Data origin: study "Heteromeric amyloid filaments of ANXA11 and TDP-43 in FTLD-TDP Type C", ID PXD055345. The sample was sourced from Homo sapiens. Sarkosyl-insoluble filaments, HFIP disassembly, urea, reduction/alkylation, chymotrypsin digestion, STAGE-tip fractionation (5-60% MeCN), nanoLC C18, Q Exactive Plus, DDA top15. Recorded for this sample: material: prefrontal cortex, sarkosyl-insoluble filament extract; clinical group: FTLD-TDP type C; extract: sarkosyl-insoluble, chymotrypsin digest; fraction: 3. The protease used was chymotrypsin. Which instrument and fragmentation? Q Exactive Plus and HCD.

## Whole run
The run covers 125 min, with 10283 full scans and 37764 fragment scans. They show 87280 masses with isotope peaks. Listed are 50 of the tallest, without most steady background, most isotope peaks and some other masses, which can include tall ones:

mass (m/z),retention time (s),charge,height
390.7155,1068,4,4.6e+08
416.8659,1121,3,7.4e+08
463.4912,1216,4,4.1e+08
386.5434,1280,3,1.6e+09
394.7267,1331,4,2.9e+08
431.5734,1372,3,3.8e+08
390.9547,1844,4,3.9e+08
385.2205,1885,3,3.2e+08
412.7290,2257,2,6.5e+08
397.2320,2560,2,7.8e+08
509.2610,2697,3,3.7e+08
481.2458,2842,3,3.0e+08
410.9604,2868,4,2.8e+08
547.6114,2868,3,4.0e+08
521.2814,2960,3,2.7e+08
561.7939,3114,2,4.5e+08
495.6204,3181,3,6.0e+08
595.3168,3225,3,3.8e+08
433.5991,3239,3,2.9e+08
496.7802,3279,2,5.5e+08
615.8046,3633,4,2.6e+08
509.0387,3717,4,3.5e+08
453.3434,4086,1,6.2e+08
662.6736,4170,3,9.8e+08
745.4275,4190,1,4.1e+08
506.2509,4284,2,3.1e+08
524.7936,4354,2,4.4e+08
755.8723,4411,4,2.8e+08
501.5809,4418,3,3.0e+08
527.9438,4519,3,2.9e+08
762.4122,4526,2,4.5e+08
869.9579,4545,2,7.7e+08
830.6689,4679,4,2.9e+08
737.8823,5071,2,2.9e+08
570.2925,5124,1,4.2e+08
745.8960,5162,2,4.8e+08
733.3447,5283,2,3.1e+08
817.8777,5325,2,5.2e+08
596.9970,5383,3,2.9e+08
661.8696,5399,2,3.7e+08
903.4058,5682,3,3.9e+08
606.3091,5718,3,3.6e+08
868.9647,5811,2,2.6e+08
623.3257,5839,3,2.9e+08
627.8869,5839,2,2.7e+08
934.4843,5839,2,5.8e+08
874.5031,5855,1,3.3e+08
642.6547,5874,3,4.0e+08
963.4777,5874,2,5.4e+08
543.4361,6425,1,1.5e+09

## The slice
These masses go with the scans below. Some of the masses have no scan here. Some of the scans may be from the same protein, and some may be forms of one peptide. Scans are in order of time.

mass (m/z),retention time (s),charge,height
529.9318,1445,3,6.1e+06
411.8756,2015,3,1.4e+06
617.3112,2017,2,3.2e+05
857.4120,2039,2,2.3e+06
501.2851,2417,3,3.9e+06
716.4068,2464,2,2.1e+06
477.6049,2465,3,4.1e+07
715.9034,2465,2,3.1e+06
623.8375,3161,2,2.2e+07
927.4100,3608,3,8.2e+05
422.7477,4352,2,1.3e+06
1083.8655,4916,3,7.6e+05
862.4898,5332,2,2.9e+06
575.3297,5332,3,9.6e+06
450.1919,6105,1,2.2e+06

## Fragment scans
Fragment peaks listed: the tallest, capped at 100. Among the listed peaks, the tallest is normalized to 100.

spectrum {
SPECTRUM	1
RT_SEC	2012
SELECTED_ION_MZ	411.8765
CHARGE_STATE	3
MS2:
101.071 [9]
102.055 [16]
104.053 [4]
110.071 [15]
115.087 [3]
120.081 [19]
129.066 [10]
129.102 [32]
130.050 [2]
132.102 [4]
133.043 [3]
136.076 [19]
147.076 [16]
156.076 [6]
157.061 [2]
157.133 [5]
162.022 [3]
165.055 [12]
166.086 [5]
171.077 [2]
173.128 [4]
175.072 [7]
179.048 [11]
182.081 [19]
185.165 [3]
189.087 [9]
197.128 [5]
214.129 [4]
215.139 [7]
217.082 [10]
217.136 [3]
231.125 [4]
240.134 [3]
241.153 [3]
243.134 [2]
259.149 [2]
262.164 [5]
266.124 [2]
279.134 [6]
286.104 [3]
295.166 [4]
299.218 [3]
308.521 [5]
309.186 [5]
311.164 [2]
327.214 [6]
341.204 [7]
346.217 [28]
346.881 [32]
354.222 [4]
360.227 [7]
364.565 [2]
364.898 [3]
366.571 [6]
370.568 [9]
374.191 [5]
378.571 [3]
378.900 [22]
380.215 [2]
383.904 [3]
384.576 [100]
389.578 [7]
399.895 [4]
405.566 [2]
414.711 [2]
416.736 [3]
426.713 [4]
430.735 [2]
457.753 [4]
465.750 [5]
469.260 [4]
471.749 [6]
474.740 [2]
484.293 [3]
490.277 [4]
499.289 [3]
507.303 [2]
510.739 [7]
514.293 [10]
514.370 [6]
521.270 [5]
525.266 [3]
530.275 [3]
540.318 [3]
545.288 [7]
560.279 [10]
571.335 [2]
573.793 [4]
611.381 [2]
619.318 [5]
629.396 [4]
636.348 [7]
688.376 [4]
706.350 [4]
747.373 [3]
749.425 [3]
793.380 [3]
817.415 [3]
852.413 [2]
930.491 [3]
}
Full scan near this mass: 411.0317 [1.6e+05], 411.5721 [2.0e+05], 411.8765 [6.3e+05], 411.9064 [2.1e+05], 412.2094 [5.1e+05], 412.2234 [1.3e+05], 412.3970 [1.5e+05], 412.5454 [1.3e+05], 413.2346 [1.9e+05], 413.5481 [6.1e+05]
Peptide call: SSELEKHQLY
Estimated confidence: 0.99
Annotation: Q immonium = 101.071, E immonium = 102.055, H immonium = 110.071, Y immonium = 136.076, a2 = 147.076, b2-H2O = 157.061, b2 = 175.072, y1 = 182.081, b3-H2O = 286.104, y2 = 295.166, y7^2 = 465.750, y8-H2O^2 = 521.270, y8^2 = 530.275, y4 = 560.279, y9^2 = 573.793, y5 = 688.376, b7-H2O = 793.380, y6 = 817.415, y7 = 930.491

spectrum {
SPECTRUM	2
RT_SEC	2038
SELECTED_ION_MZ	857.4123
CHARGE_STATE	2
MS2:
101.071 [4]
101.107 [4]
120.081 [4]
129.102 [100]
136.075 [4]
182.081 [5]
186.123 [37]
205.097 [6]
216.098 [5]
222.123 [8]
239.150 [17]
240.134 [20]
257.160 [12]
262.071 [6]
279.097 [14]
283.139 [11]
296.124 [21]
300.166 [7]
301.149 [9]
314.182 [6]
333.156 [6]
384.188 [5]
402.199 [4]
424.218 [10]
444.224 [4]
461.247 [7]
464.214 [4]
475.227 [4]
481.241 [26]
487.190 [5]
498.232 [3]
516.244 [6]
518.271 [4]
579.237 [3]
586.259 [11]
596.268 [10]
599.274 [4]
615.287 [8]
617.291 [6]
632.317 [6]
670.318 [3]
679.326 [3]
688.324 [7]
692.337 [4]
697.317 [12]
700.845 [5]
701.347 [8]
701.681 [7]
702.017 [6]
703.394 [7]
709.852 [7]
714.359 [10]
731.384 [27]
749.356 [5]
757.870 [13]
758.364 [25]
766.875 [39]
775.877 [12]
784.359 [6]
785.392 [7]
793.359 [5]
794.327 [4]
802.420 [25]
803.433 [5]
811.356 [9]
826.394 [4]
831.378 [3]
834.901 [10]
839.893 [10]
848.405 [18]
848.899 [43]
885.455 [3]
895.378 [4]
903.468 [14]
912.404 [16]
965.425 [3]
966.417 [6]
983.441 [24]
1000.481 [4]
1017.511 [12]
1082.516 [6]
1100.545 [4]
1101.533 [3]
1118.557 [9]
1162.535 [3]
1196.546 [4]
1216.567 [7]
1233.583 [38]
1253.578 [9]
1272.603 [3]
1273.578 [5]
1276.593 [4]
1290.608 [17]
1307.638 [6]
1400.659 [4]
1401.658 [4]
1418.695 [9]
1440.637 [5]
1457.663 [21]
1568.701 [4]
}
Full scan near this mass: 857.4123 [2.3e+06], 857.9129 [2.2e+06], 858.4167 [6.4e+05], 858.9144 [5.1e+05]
Peptide call: KQGFGNVATNTDGKNY
Estimated confidence: 0.99
Annotation: Q immonium = 101.071, a1 = 101.107, F immonium = 120.081, Y immonium = 136.075, y1 = 182.081, int. GK = 186.123, int. GF = 205.097, int. TN = 216.098, b2-H2O = 239.150, b2-NH3 = 240.134, b2 = 257.160, y2-NH3 = 279.097, y2 = 296.124, int. GKN = 300.166, int. DGK = 301.149, b3 = 314.182, int. QGF = 333.156, int. TDGK = 402.199, y3 = 424.218, b4-NH3 = 444.224, b4 = 461.247, y4-NH3 = 464.214, y4 = 481.241, b5 = 518.271, y5-NH3 = 579.237, y5 = 596.268, b6-NH3 = 615.287, b12^2 = 617.291, b6 = 632.317, y6 = 697.317, b14-H2O^2 = 700.845, b14-NH3^2 = 701.347, b14^2 = 709.852, b7-NH3 = 714.359, b7 = 731.384, b15-H2O^2 = 757.870, b15-NH3^2 = 758.364, b15^2 = 766.875, y15-H2O^2 = 784.359, b8-NH3 = 785.392, y15^2 = 793.359, y7-NH3 = 794.327, b8 = 802.420, y7 = 811.356, parent-H2O^2 = 848.405, parent-NH3^2 = 848.899, b9-H2O = 885.455, y8-NH3 = 895.378, b9 = 903.468, y8 = 912.404, y9-H2O = 965.425, y9-NH3 = 966.417, y9 = 983.441, b10-NH3 = 1000.481, b10 = 1017.511, y10 = 1082.516, b11-H2O = 1100.545, b11-NH3 = 1101.533, b11 = 1118.557, y11 = 1196.546, b12-NH3 = 1216.567, b12 = 1233.583, y12 = 1253.578, b13-H2O = 1272.603, b13-NH3 = 1273.578, b13 = 1290.608, b14 = 1418.695, y14-NH3 = 1440.637, y14 = 1457.663, y15-NH3 = 1568.701

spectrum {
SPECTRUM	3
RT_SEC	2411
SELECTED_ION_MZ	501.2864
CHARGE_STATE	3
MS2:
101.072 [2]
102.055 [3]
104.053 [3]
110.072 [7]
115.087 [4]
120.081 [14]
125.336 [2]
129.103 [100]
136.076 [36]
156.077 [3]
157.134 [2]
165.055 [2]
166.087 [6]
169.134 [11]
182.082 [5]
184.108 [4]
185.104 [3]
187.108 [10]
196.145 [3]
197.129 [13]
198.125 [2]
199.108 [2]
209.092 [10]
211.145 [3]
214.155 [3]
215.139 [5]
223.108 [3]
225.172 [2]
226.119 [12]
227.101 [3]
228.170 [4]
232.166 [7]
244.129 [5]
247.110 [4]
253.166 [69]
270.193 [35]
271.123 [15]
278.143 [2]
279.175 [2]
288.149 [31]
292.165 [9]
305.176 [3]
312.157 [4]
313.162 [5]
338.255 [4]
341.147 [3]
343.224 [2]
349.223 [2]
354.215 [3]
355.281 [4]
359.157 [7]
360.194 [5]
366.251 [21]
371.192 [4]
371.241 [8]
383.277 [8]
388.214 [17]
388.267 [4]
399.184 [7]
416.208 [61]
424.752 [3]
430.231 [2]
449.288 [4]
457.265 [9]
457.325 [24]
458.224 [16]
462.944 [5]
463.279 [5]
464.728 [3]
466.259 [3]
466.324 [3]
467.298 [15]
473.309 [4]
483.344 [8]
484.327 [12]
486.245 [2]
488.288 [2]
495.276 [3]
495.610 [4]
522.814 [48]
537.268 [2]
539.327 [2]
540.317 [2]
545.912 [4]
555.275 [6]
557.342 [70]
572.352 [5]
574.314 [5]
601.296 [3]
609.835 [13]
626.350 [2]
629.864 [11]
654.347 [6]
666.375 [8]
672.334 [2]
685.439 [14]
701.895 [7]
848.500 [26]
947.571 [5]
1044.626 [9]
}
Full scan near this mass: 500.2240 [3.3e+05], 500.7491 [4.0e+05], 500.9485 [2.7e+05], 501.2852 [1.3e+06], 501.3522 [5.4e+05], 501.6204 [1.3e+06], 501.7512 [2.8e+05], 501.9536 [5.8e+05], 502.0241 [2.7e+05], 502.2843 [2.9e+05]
Peptide call: DKDVPVYKPRTLA
Estimated confidence: 0.99
Annotation: Y immonium = 136.076, b2-H2O = 226.119, b2-NH3 = 227.101, b2 = 244.129, b5^2 = 278.143, y5^2 = 279.175, int. DVP = 312.157, b3-H2O = 341.147, y6^2 = 343.224, b3 = 359.157, int. PVY = 360.194, int. RTL = 371.241, y7^2 = 424.752, a4 = 430.231, b4 = 458.224, y12^3 = 462.944, y12^3 13C = 463.279, int. PVYK = 488.288, parent-H2O^3 = 495.276, parent-NH3^3 = 495.610, y9^2 = 522.814, b5-H2O = 537.268, y5-H2O = 539.327, y5-NH3 = 540.317, b5 = 555.275, y5 = 557.342, y10^2 = 572.352, a6 = 626.350, y11^2 = 629.864, b6 = 654.347, y6 = 685.439, y7 = 848.500, y8 = 947.571, y9 = 1044.626

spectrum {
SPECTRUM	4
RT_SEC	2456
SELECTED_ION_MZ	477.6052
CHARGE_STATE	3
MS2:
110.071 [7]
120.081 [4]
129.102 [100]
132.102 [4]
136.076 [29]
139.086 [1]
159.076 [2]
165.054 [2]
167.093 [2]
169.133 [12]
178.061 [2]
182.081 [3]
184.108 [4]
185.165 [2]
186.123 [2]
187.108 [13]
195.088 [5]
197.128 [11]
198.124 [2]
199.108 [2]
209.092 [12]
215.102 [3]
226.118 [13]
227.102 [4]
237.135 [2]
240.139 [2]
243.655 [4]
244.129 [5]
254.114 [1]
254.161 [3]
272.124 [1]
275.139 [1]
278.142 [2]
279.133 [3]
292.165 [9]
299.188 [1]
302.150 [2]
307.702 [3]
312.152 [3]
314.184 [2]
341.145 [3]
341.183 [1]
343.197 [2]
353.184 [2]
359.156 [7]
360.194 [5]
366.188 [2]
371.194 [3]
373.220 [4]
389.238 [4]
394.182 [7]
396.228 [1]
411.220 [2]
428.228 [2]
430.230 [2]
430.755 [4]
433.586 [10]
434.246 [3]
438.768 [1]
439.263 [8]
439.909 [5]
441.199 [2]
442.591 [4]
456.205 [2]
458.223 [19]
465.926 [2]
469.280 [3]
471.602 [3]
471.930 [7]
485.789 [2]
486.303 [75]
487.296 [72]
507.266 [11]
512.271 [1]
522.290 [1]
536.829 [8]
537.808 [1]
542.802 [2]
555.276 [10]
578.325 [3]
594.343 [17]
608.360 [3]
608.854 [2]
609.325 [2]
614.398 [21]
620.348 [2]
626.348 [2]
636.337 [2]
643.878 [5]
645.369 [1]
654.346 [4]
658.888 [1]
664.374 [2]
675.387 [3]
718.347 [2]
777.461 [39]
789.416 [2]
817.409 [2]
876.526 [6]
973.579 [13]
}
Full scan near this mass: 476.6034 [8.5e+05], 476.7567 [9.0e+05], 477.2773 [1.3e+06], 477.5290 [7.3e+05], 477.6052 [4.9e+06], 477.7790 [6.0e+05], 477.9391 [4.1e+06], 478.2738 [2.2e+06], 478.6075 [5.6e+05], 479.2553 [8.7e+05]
Against scan 3, this peptide measures about 71.04 Da lighter. Recurring here: scan 3's b2, b3, b4, b5, b5^2 and b6. Moved by the same mass, divided by the ion's charge: scan 3's y5 to 486.303 (y4 here), y5^2 to 243.655 (y4^2 here), y6 to 614.398 (y5 here), y6^2 to 307.702 (y5^2 here), y7 to 777.461 (y6 here).
Peptide call: DKDVPVYKPRTL
Estimated confidence: 0.99
Annotation: y1 = 132.102, Y immonium = 136.076, int. VP-CO = 169.133, y3-H2O^2 = 186.123, int. DV-CO = 187.108, int. VP = 197.128, int. DV = 215.102, b2-H2O = 226.118, b2-NH3 = 227.102, y4^2 = 243.655, b2 = 244.129, int. PR = 254.161, b5^2 = 278.142, int. YK = 292.165, y5-NH3^2 = 299.188, y5^2 = 307.702, b3-H2O = 341.145, int. KDV = 343.197, b3 = 359.156, int. PVY = 360.194, y6^2 = 389.238, int. DVPV = 411.220, a4 = 430.230, y7^2 = 438.768, y11^3 = 439.263, b4-NH3 = 441.199, b4 = 458.223, y4-NH3 = 469.280, parent-H2O^3 = 471.602, parent-NH3^3 = 471.930, y4 = 486.303, y8^2 = 487.296, y9^2 = 536.829, b5 = 555.276, y10^2 = 594.343, y5 = 614.398, a6 = 626.348, b6-H2O = 636.337, b6 = 654.346, y6 = 777.461, a7 = 789.416, b7 = 817.409, y7 = 876.526, y8 = 973.579

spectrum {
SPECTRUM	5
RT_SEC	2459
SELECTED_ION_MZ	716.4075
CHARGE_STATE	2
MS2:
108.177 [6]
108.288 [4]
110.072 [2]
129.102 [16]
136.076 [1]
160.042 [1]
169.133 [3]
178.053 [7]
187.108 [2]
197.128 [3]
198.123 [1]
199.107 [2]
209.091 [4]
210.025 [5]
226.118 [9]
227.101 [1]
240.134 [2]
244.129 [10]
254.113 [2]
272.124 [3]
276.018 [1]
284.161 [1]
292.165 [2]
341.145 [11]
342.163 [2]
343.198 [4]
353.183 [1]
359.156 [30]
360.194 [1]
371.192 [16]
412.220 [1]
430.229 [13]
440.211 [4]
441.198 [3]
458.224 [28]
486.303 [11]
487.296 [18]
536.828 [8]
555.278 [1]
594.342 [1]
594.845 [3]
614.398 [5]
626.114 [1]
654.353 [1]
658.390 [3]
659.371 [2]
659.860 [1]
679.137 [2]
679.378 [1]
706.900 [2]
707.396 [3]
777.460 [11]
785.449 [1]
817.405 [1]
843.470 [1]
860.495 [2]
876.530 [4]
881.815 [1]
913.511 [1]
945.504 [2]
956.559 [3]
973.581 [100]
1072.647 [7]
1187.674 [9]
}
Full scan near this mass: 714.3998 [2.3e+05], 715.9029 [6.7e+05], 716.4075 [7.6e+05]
Peptide call: DKDVPVYKPRTL with an M+1 precursor
Estimated confidence: 0.99
Annotation: Y immonium = 136.076, int. VP-CO = 169.133, int. VP = 197.128, b2-H2O = 226.118, b2-NH3 = 227.101, b2 = 244.129, int. YK = 292.165, b3-H2O = 341.145, int. KDV = 343.198, b3 = 359.156, int. PVY = 360.194, a4 = 430.229, b4-H2O = 440.211, b4-NH3 = 441.198, b4 = 458.224, y4 = 486.303, y8^2 = 487.296, y9^2 = 536.828, b5 = 555.278, y10^2 = 594.342, y10^2 13C = 594.845, y5 = 614.398, y11^2 = 658.390, parent-H2O^2 = 706.900, parent-NH3^2 = 707.396, y6 = 777.460, b7 = 817.405, y7 = 876.530, b8 = 945.504, y8-NH3 = 956.559, y8 = 973.581, y9 = 1072.647, y10 = 1187.674

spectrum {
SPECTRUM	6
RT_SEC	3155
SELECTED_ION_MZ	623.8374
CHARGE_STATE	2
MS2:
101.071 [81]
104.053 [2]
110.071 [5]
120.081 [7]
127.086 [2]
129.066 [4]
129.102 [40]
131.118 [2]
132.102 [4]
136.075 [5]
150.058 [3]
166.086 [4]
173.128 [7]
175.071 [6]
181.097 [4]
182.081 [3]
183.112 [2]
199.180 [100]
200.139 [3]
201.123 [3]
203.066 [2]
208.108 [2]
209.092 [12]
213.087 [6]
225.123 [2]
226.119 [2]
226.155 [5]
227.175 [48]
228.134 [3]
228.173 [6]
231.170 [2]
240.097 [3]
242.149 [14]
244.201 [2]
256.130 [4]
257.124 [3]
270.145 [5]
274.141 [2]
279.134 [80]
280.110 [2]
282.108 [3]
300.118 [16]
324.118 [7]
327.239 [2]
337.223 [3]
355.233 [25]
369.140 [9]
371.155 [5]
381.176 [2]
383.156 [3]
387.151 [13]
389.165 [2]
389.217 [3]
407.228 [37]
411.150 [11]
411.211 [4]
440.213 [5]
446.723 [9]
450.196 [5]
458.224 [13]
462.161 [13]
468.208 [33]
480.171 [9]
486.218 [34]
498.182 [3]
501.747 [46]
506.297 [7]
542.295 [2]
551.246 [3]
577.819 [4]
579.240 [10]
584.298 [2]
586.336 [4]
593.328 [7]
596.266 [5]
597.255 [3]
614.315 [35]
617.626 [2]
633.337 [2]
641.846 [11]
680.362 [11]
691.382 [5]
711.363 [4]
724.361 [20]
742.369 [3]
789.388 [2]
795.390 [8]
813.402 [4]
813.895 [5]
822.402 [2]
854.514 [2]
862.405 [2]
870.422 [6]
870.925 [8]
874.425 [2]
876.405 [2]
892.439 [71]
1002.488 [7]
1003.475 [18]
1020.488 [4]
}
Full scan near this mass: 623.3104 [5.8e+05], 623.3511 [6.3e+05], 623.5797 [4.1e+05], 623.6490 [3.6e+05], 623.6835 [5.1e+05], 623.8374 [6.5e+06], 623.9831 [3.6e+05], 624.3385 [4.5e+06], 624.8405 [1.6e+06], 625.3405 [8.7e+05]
Peptide call: LIQPDSSVKPY
Estimated confidence: 0.99
Annotation: Q immonium = 101.071, Y immonium = 136.075, int. SS = 175.071, y1 = 182.081, a2 = 199.180, int. DS = 203.066, int. PD = 213.087, int. QP = 226.119, int. KP = 226.155, b2 = 227.175, int. IQ = 242.149, int. SSV-H2O = 256.130, int. SSV = 274.141, y2 = 279.134, int. PDS-H2O = 282.108, int. PDS = 300.118, a3 = 327.239, b3-H2O = 337.223, b3 = 355.233, int. PDSS = 387.151, int. DSSV = 389.165, y3-H2O = 389.217, y3 = 407.228, y8^2 = 446.723, int. PDSSV = 486.218, y9-H2O^2 = 501.747, y4 = 506.297, y5 = 593.328, int. PDSSVK = 614.315, y6 = 680.362, y7 = 795.390, y8-H2O = 874.425, y8 = 892.439, y9-H2O = 1002.488, y9-NH3 = 1003.475

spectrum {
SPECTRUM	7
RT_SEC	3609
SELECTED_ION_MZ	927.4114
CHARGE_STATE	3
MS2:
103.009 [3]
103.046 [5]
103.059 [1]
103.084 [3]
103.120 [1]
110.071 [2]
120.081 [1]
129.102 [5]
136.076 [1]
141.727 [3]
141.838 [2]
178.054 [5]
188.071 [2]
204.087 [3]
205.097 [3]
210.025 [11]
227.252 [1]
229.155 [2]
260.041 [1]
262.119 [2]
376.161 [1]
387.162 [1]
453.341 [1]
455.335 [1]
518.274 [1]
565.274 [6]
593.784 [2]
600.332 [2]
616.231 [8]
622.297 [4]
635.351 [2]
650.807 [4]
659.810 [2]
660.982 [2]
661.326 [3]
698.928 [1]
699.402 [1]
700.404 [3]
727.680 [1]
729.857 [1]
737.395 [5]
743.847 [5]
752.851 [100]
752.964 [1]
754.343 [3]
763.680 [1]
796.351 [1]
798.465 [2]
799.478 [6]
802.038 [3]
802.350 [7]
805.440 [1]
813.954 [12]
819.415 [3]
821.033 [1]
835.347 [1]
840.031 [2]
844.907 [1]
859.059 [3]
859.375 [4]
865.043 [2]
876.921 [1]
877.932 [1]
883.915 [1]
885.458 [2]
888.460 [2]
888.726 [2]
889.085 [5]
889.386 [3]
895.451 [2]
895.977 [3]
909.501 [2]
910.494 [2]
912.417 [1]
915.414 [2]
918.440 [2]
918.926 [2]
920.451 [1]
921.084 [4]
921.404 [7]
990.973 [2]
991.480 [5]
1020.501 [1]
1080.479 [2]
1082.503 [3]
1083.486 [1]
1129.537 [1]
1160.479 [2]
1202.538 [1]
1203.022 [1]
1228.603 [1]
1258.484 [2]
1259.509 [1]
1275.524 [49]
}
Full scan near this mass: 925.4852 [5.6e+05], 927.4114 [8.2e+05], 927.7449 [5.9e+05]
Peptide call: DRDNDGWLTSDPRKQC(cam)SKEDGGGW with an M+1 precursor
Estimated confidence: 0.90
Annotation: y1 = 205.097, y2 = 262.119, y4 = 376.161, b3 = 387.162, b5 = 616.231, y13-H2O^2 = 743.847, y13^2 = 752.851, y8 = 835.347, b15-H2O^2 = 883.915, parent-NH3^3 = 921.404, y19^2 = 1082.503, b20^2 = 1202.538, b11-NH3 = 1258.484, b11 = 1275.524

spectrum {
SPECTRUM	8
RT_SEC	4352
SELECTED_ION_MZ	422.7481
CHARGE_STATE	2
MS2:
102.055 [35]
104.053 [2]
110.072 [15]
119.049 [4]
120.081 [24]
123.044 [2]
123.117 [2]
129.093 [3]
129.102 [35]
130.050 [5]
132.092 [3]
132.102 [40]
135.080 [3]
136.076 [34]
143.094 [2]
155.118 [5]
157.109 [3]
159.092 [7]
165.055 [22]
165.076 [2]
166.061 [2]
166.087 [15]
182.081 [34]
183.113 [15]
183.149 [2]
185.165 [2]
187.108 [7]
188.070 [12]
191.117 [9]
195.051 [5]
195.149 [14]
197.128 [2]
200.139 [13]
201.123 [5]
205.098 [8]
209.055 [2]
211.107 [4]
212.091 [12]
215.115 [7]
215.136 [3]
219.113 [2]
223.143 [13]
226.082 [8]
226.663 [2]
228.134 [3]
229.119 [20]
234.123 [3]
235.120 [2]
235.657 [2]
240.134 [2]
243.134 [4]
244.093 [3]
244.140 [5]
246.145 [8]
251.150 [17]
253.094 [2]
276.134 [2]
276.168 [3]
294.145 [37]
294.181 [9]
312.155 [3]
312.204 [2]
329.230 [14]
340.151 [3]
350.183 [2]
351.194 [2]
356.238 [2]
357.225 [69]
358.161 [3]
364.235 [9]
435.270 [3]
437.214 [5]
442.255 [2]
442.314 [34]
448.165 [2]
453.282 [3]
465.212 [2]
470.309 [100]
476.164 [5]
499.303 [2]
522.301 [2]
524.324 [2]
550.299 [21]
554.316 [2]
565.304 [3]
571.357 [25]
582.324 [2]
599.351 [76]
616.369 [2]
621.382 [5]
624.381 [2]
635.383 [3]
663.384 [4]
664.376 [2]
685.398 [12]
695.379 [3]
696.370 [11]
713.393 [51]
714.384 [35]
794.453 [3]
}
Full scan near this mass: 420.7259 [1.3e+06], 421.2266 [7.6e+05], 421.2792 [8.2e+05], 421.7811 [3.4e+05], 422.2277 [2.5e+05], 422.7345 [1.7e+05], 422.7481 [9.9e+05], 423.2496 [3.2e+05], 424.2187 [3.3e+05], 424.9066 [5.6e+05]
Peptide call: RSILENL
Estimated confidence: 0.98
Annotation: E immonium = 102.055, y1 = 132.102, y2-H2O = 228.134, y2-NH3 = 229.119, b4^2 = 235.657, b2 = 244.140, y2 = 246.145, a3 = 329.230, b3 = 357.225, y3-NH3 = 358.161, a4 = 442.314, b4-NH3 = 453.282, b4 = 470.309, a5 = 571.357, b5-NH3 = 582.324, b5 = 599.351, a6 = 685.398, b6-H2O = 695.379, b6-NH3 = 696.370, b6 = 713.393

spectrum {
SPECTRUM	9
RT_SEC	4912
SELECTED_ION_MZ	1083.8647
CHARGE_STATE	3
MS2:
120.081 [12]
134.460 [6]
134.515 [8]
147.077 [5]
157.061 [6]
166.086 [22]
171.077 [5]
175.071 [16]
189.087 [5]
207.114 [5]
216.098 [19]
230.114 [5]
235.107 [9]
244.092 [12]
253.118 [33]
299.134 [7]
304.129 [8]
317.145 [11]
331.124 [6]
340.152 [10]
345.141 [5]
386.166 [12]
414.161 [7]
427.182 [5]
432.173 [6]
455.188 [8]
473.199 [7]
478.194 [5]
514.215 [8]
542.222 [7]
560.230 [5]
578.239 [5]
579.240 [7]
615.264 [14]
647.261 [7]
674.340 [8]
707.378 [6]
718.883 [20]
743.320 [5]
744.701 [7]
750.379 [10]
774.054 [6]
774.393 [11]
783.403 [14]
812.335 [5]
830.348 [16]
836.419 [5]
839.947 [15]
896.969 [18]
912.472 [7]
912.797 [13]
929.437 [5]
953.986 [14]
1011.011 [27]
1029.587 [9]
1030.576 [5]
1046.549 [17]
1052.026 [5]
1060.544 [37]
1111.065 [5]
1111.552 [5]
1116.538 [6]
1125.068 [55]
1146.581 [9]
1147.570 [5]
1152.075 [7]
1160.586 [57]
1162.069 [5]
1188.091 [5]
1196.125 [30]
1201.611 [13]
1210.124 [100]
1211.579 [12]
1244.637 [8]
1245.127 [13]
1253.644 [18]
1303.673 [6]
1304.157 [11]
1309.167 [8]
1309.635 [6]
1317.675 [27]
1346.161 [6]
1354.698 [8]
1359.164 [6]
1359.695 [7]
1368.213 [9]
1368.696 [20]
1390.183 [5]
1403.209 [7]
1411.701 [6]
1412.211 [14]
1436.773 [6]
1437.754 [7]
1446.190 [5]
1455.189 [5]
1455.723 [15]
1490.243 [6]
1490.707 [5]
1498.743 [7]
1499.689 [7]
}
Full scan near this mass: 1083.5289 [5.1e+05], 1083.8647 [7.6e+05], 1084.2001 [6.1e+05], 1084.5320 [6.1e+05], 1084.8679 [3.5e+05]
Peptide call: LQQERPIRNSVDELNNNVEAVSQTSSSSF with an M+1 precursor
Estimated confidence: 0.99
Annotation: F immonium = 120.081, int. SS-CO = 147.077, int. SS-H2O = 157.061, y1 = 166.086, int. TS-H2O = 171.077, int. SS = 175.071, int. TS = 189.087, int. SQ = 216.098, int. QT = 230.114, y2-H2O = 235.107, y2 = 253.118, int. SQT-H2O = 299.134, int. SQT = 317.145, y3 = 340.152, int. QQE = 386.166, y4 = 427.182, y5 = 514.215, y6 = 615.264, b12^2 = 718.883, y7 = 743.320, b13-H2O^2 = 774.393, b13^2 = 783.403, y8-H2O = 812.335, y8 = 830.348, b14^2 = 839.947, b15^2 = 896.969, b16^2 = 953.986, b17^2 = 1011.011, b18-NH3^2 = 1052.026, b18^2 = 1060.544, b19-NH3^2 = 1116.538, b19^2 = 1125.068, b20-NH3^2 = 1152.075, b20^2 = 1160.586, b21-NH3^2 = 1201.611, b21^2 = 1210.124, b22-H2O^2 = 1244.637, b22-NH3^2 = 1245.127, b22^2 = 1253.644, b23-NH3^2 = 1309.167, b23^2 = 1317.675, b24-H2O^2 = 1359.164, b24-NH3^2 = 1359.695, b25-NH3^2 = 1403.209, b25^2 = 1411.701, b25^2 13C = 1412.211, b12 = 1436.773, b27-NH3^2 = 1490.243, b27^2 = 1498.743

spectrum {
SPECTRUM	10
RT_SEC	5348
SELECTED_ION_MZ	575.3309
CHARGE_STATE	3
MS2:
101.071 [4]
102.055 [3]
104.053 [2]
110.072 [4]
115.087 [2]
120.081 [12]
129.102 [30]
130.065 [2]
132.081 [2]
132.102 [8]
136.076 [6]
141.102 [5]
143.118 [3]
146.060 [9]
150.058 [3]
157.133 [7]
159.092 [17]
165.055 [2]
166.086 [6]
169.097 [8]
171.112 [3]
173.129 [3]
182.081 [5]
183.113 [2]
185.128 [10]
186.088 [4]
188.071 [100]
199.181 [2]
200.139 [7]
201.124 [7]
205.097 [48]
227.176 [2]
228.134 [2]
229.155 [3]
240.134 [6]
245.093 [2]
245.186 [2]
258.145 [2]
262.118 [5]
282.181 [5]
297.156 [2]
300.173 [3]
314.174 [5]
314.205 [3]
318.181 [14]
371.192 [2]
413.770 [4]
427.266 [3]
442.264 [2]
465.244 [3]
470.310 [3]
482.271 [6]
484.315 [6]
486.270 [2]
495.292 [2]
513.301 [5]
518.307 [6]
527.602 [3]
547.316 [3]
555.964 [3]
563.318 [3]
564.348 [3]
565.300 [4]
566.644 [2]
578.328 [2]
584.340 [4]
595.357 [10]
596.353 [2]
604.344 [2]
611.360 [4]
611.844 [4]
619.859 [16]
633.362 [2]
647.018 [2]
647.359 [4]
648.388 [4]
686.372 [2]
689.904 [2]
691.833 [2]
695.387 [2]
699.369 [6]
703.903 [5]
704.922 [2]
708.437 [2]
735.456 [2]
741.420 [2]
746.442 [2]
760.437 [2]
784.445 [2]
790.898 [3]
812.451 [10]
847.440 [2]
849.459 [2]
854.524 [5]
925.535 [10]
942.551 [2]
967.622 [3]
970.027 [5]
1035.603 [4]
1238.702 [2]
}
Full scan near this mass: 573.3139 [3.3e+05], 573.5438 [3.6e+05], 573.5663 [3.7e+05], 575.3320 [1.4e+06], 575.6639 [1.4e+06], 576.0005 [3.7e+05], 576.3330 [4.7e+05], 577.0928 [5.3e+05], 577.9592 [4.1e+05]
Peptide call: IAEKAADIIKGQPALW
Estimated confidence: 0.99
Annotation: Q immonium = 101.071, E immonium = 102.055, a2 = 157.133, W immonium = 159.092, b2 = 185.128, y1 = 205.097, int. PAL = 282.181, int. QPA = 297.156, b3 = 314.174, y2 = 318.181, int. AADI = 371.192, int. IKGQ = 427.266, b4 = 442.264, y4 = 486.270, b5-H2O = 495.292, b5 = 513.301, b11-NH3^2 = 547.316, b6 = 584.340, b12^2 = 619.859, b14-NH3^2 = 695.387, b7 = 699.369, b14^2 = 703.903, b8 = 812.451, b9 = 925.535, b12 = 1238.702

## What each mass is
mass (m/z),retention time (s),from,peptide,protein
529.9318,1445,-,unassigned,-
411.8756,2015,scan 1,SSELEKHQLY,FGB
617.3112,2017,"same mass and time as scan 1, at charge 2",SSELEKHQLY,FGB
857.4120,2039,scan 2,KQGFGNVATNTDGKNY,FGB
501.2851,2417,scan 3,DKDVPVYKPRTLA,CHDH
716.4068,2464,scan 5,DKDVPVYKPRTL with an M+1 precursor,CHDH
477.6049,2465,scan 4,DKDVPVYKPRTL,CHDH
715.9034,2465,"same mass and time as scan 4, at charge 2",DKDVPVYKPRTL,CHDH
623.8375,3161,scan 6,LIQPDSSVKPY,FGB
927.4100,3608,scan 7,DRDNDGWLTSDPRKQC(cam)SKEDGGGW with an M+1 precursor,FGB
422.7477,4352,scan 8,RSILENL,FGB
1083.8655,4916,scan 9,LQQERPIRNSVDELNNNVEAVSQTSSSSF with an M+1 precursor,FGB
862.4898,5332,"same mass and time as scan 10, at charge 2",IAEKAADIIKGQPALW,CHDH
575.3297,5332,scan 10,IAEKAADIIKGQPALW,CHDH
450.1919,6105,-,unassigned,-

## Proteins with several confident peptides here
- Scans 1, 2, 6, 7, 8 and 9: 6 peptides of Fibrinogen beta chain (FGB, P02675). These scans cover residues 117-145, 173-182, 199-205, 256-266, 300-315 and 409-432 of its 491 residues.
- Scans 3, 4, 5 and 10: 3 peptides of Choline dehydrogenase, mitochondrial (CHDH, Q8NE62). These scans cover residues 563-591 of its 594 residues.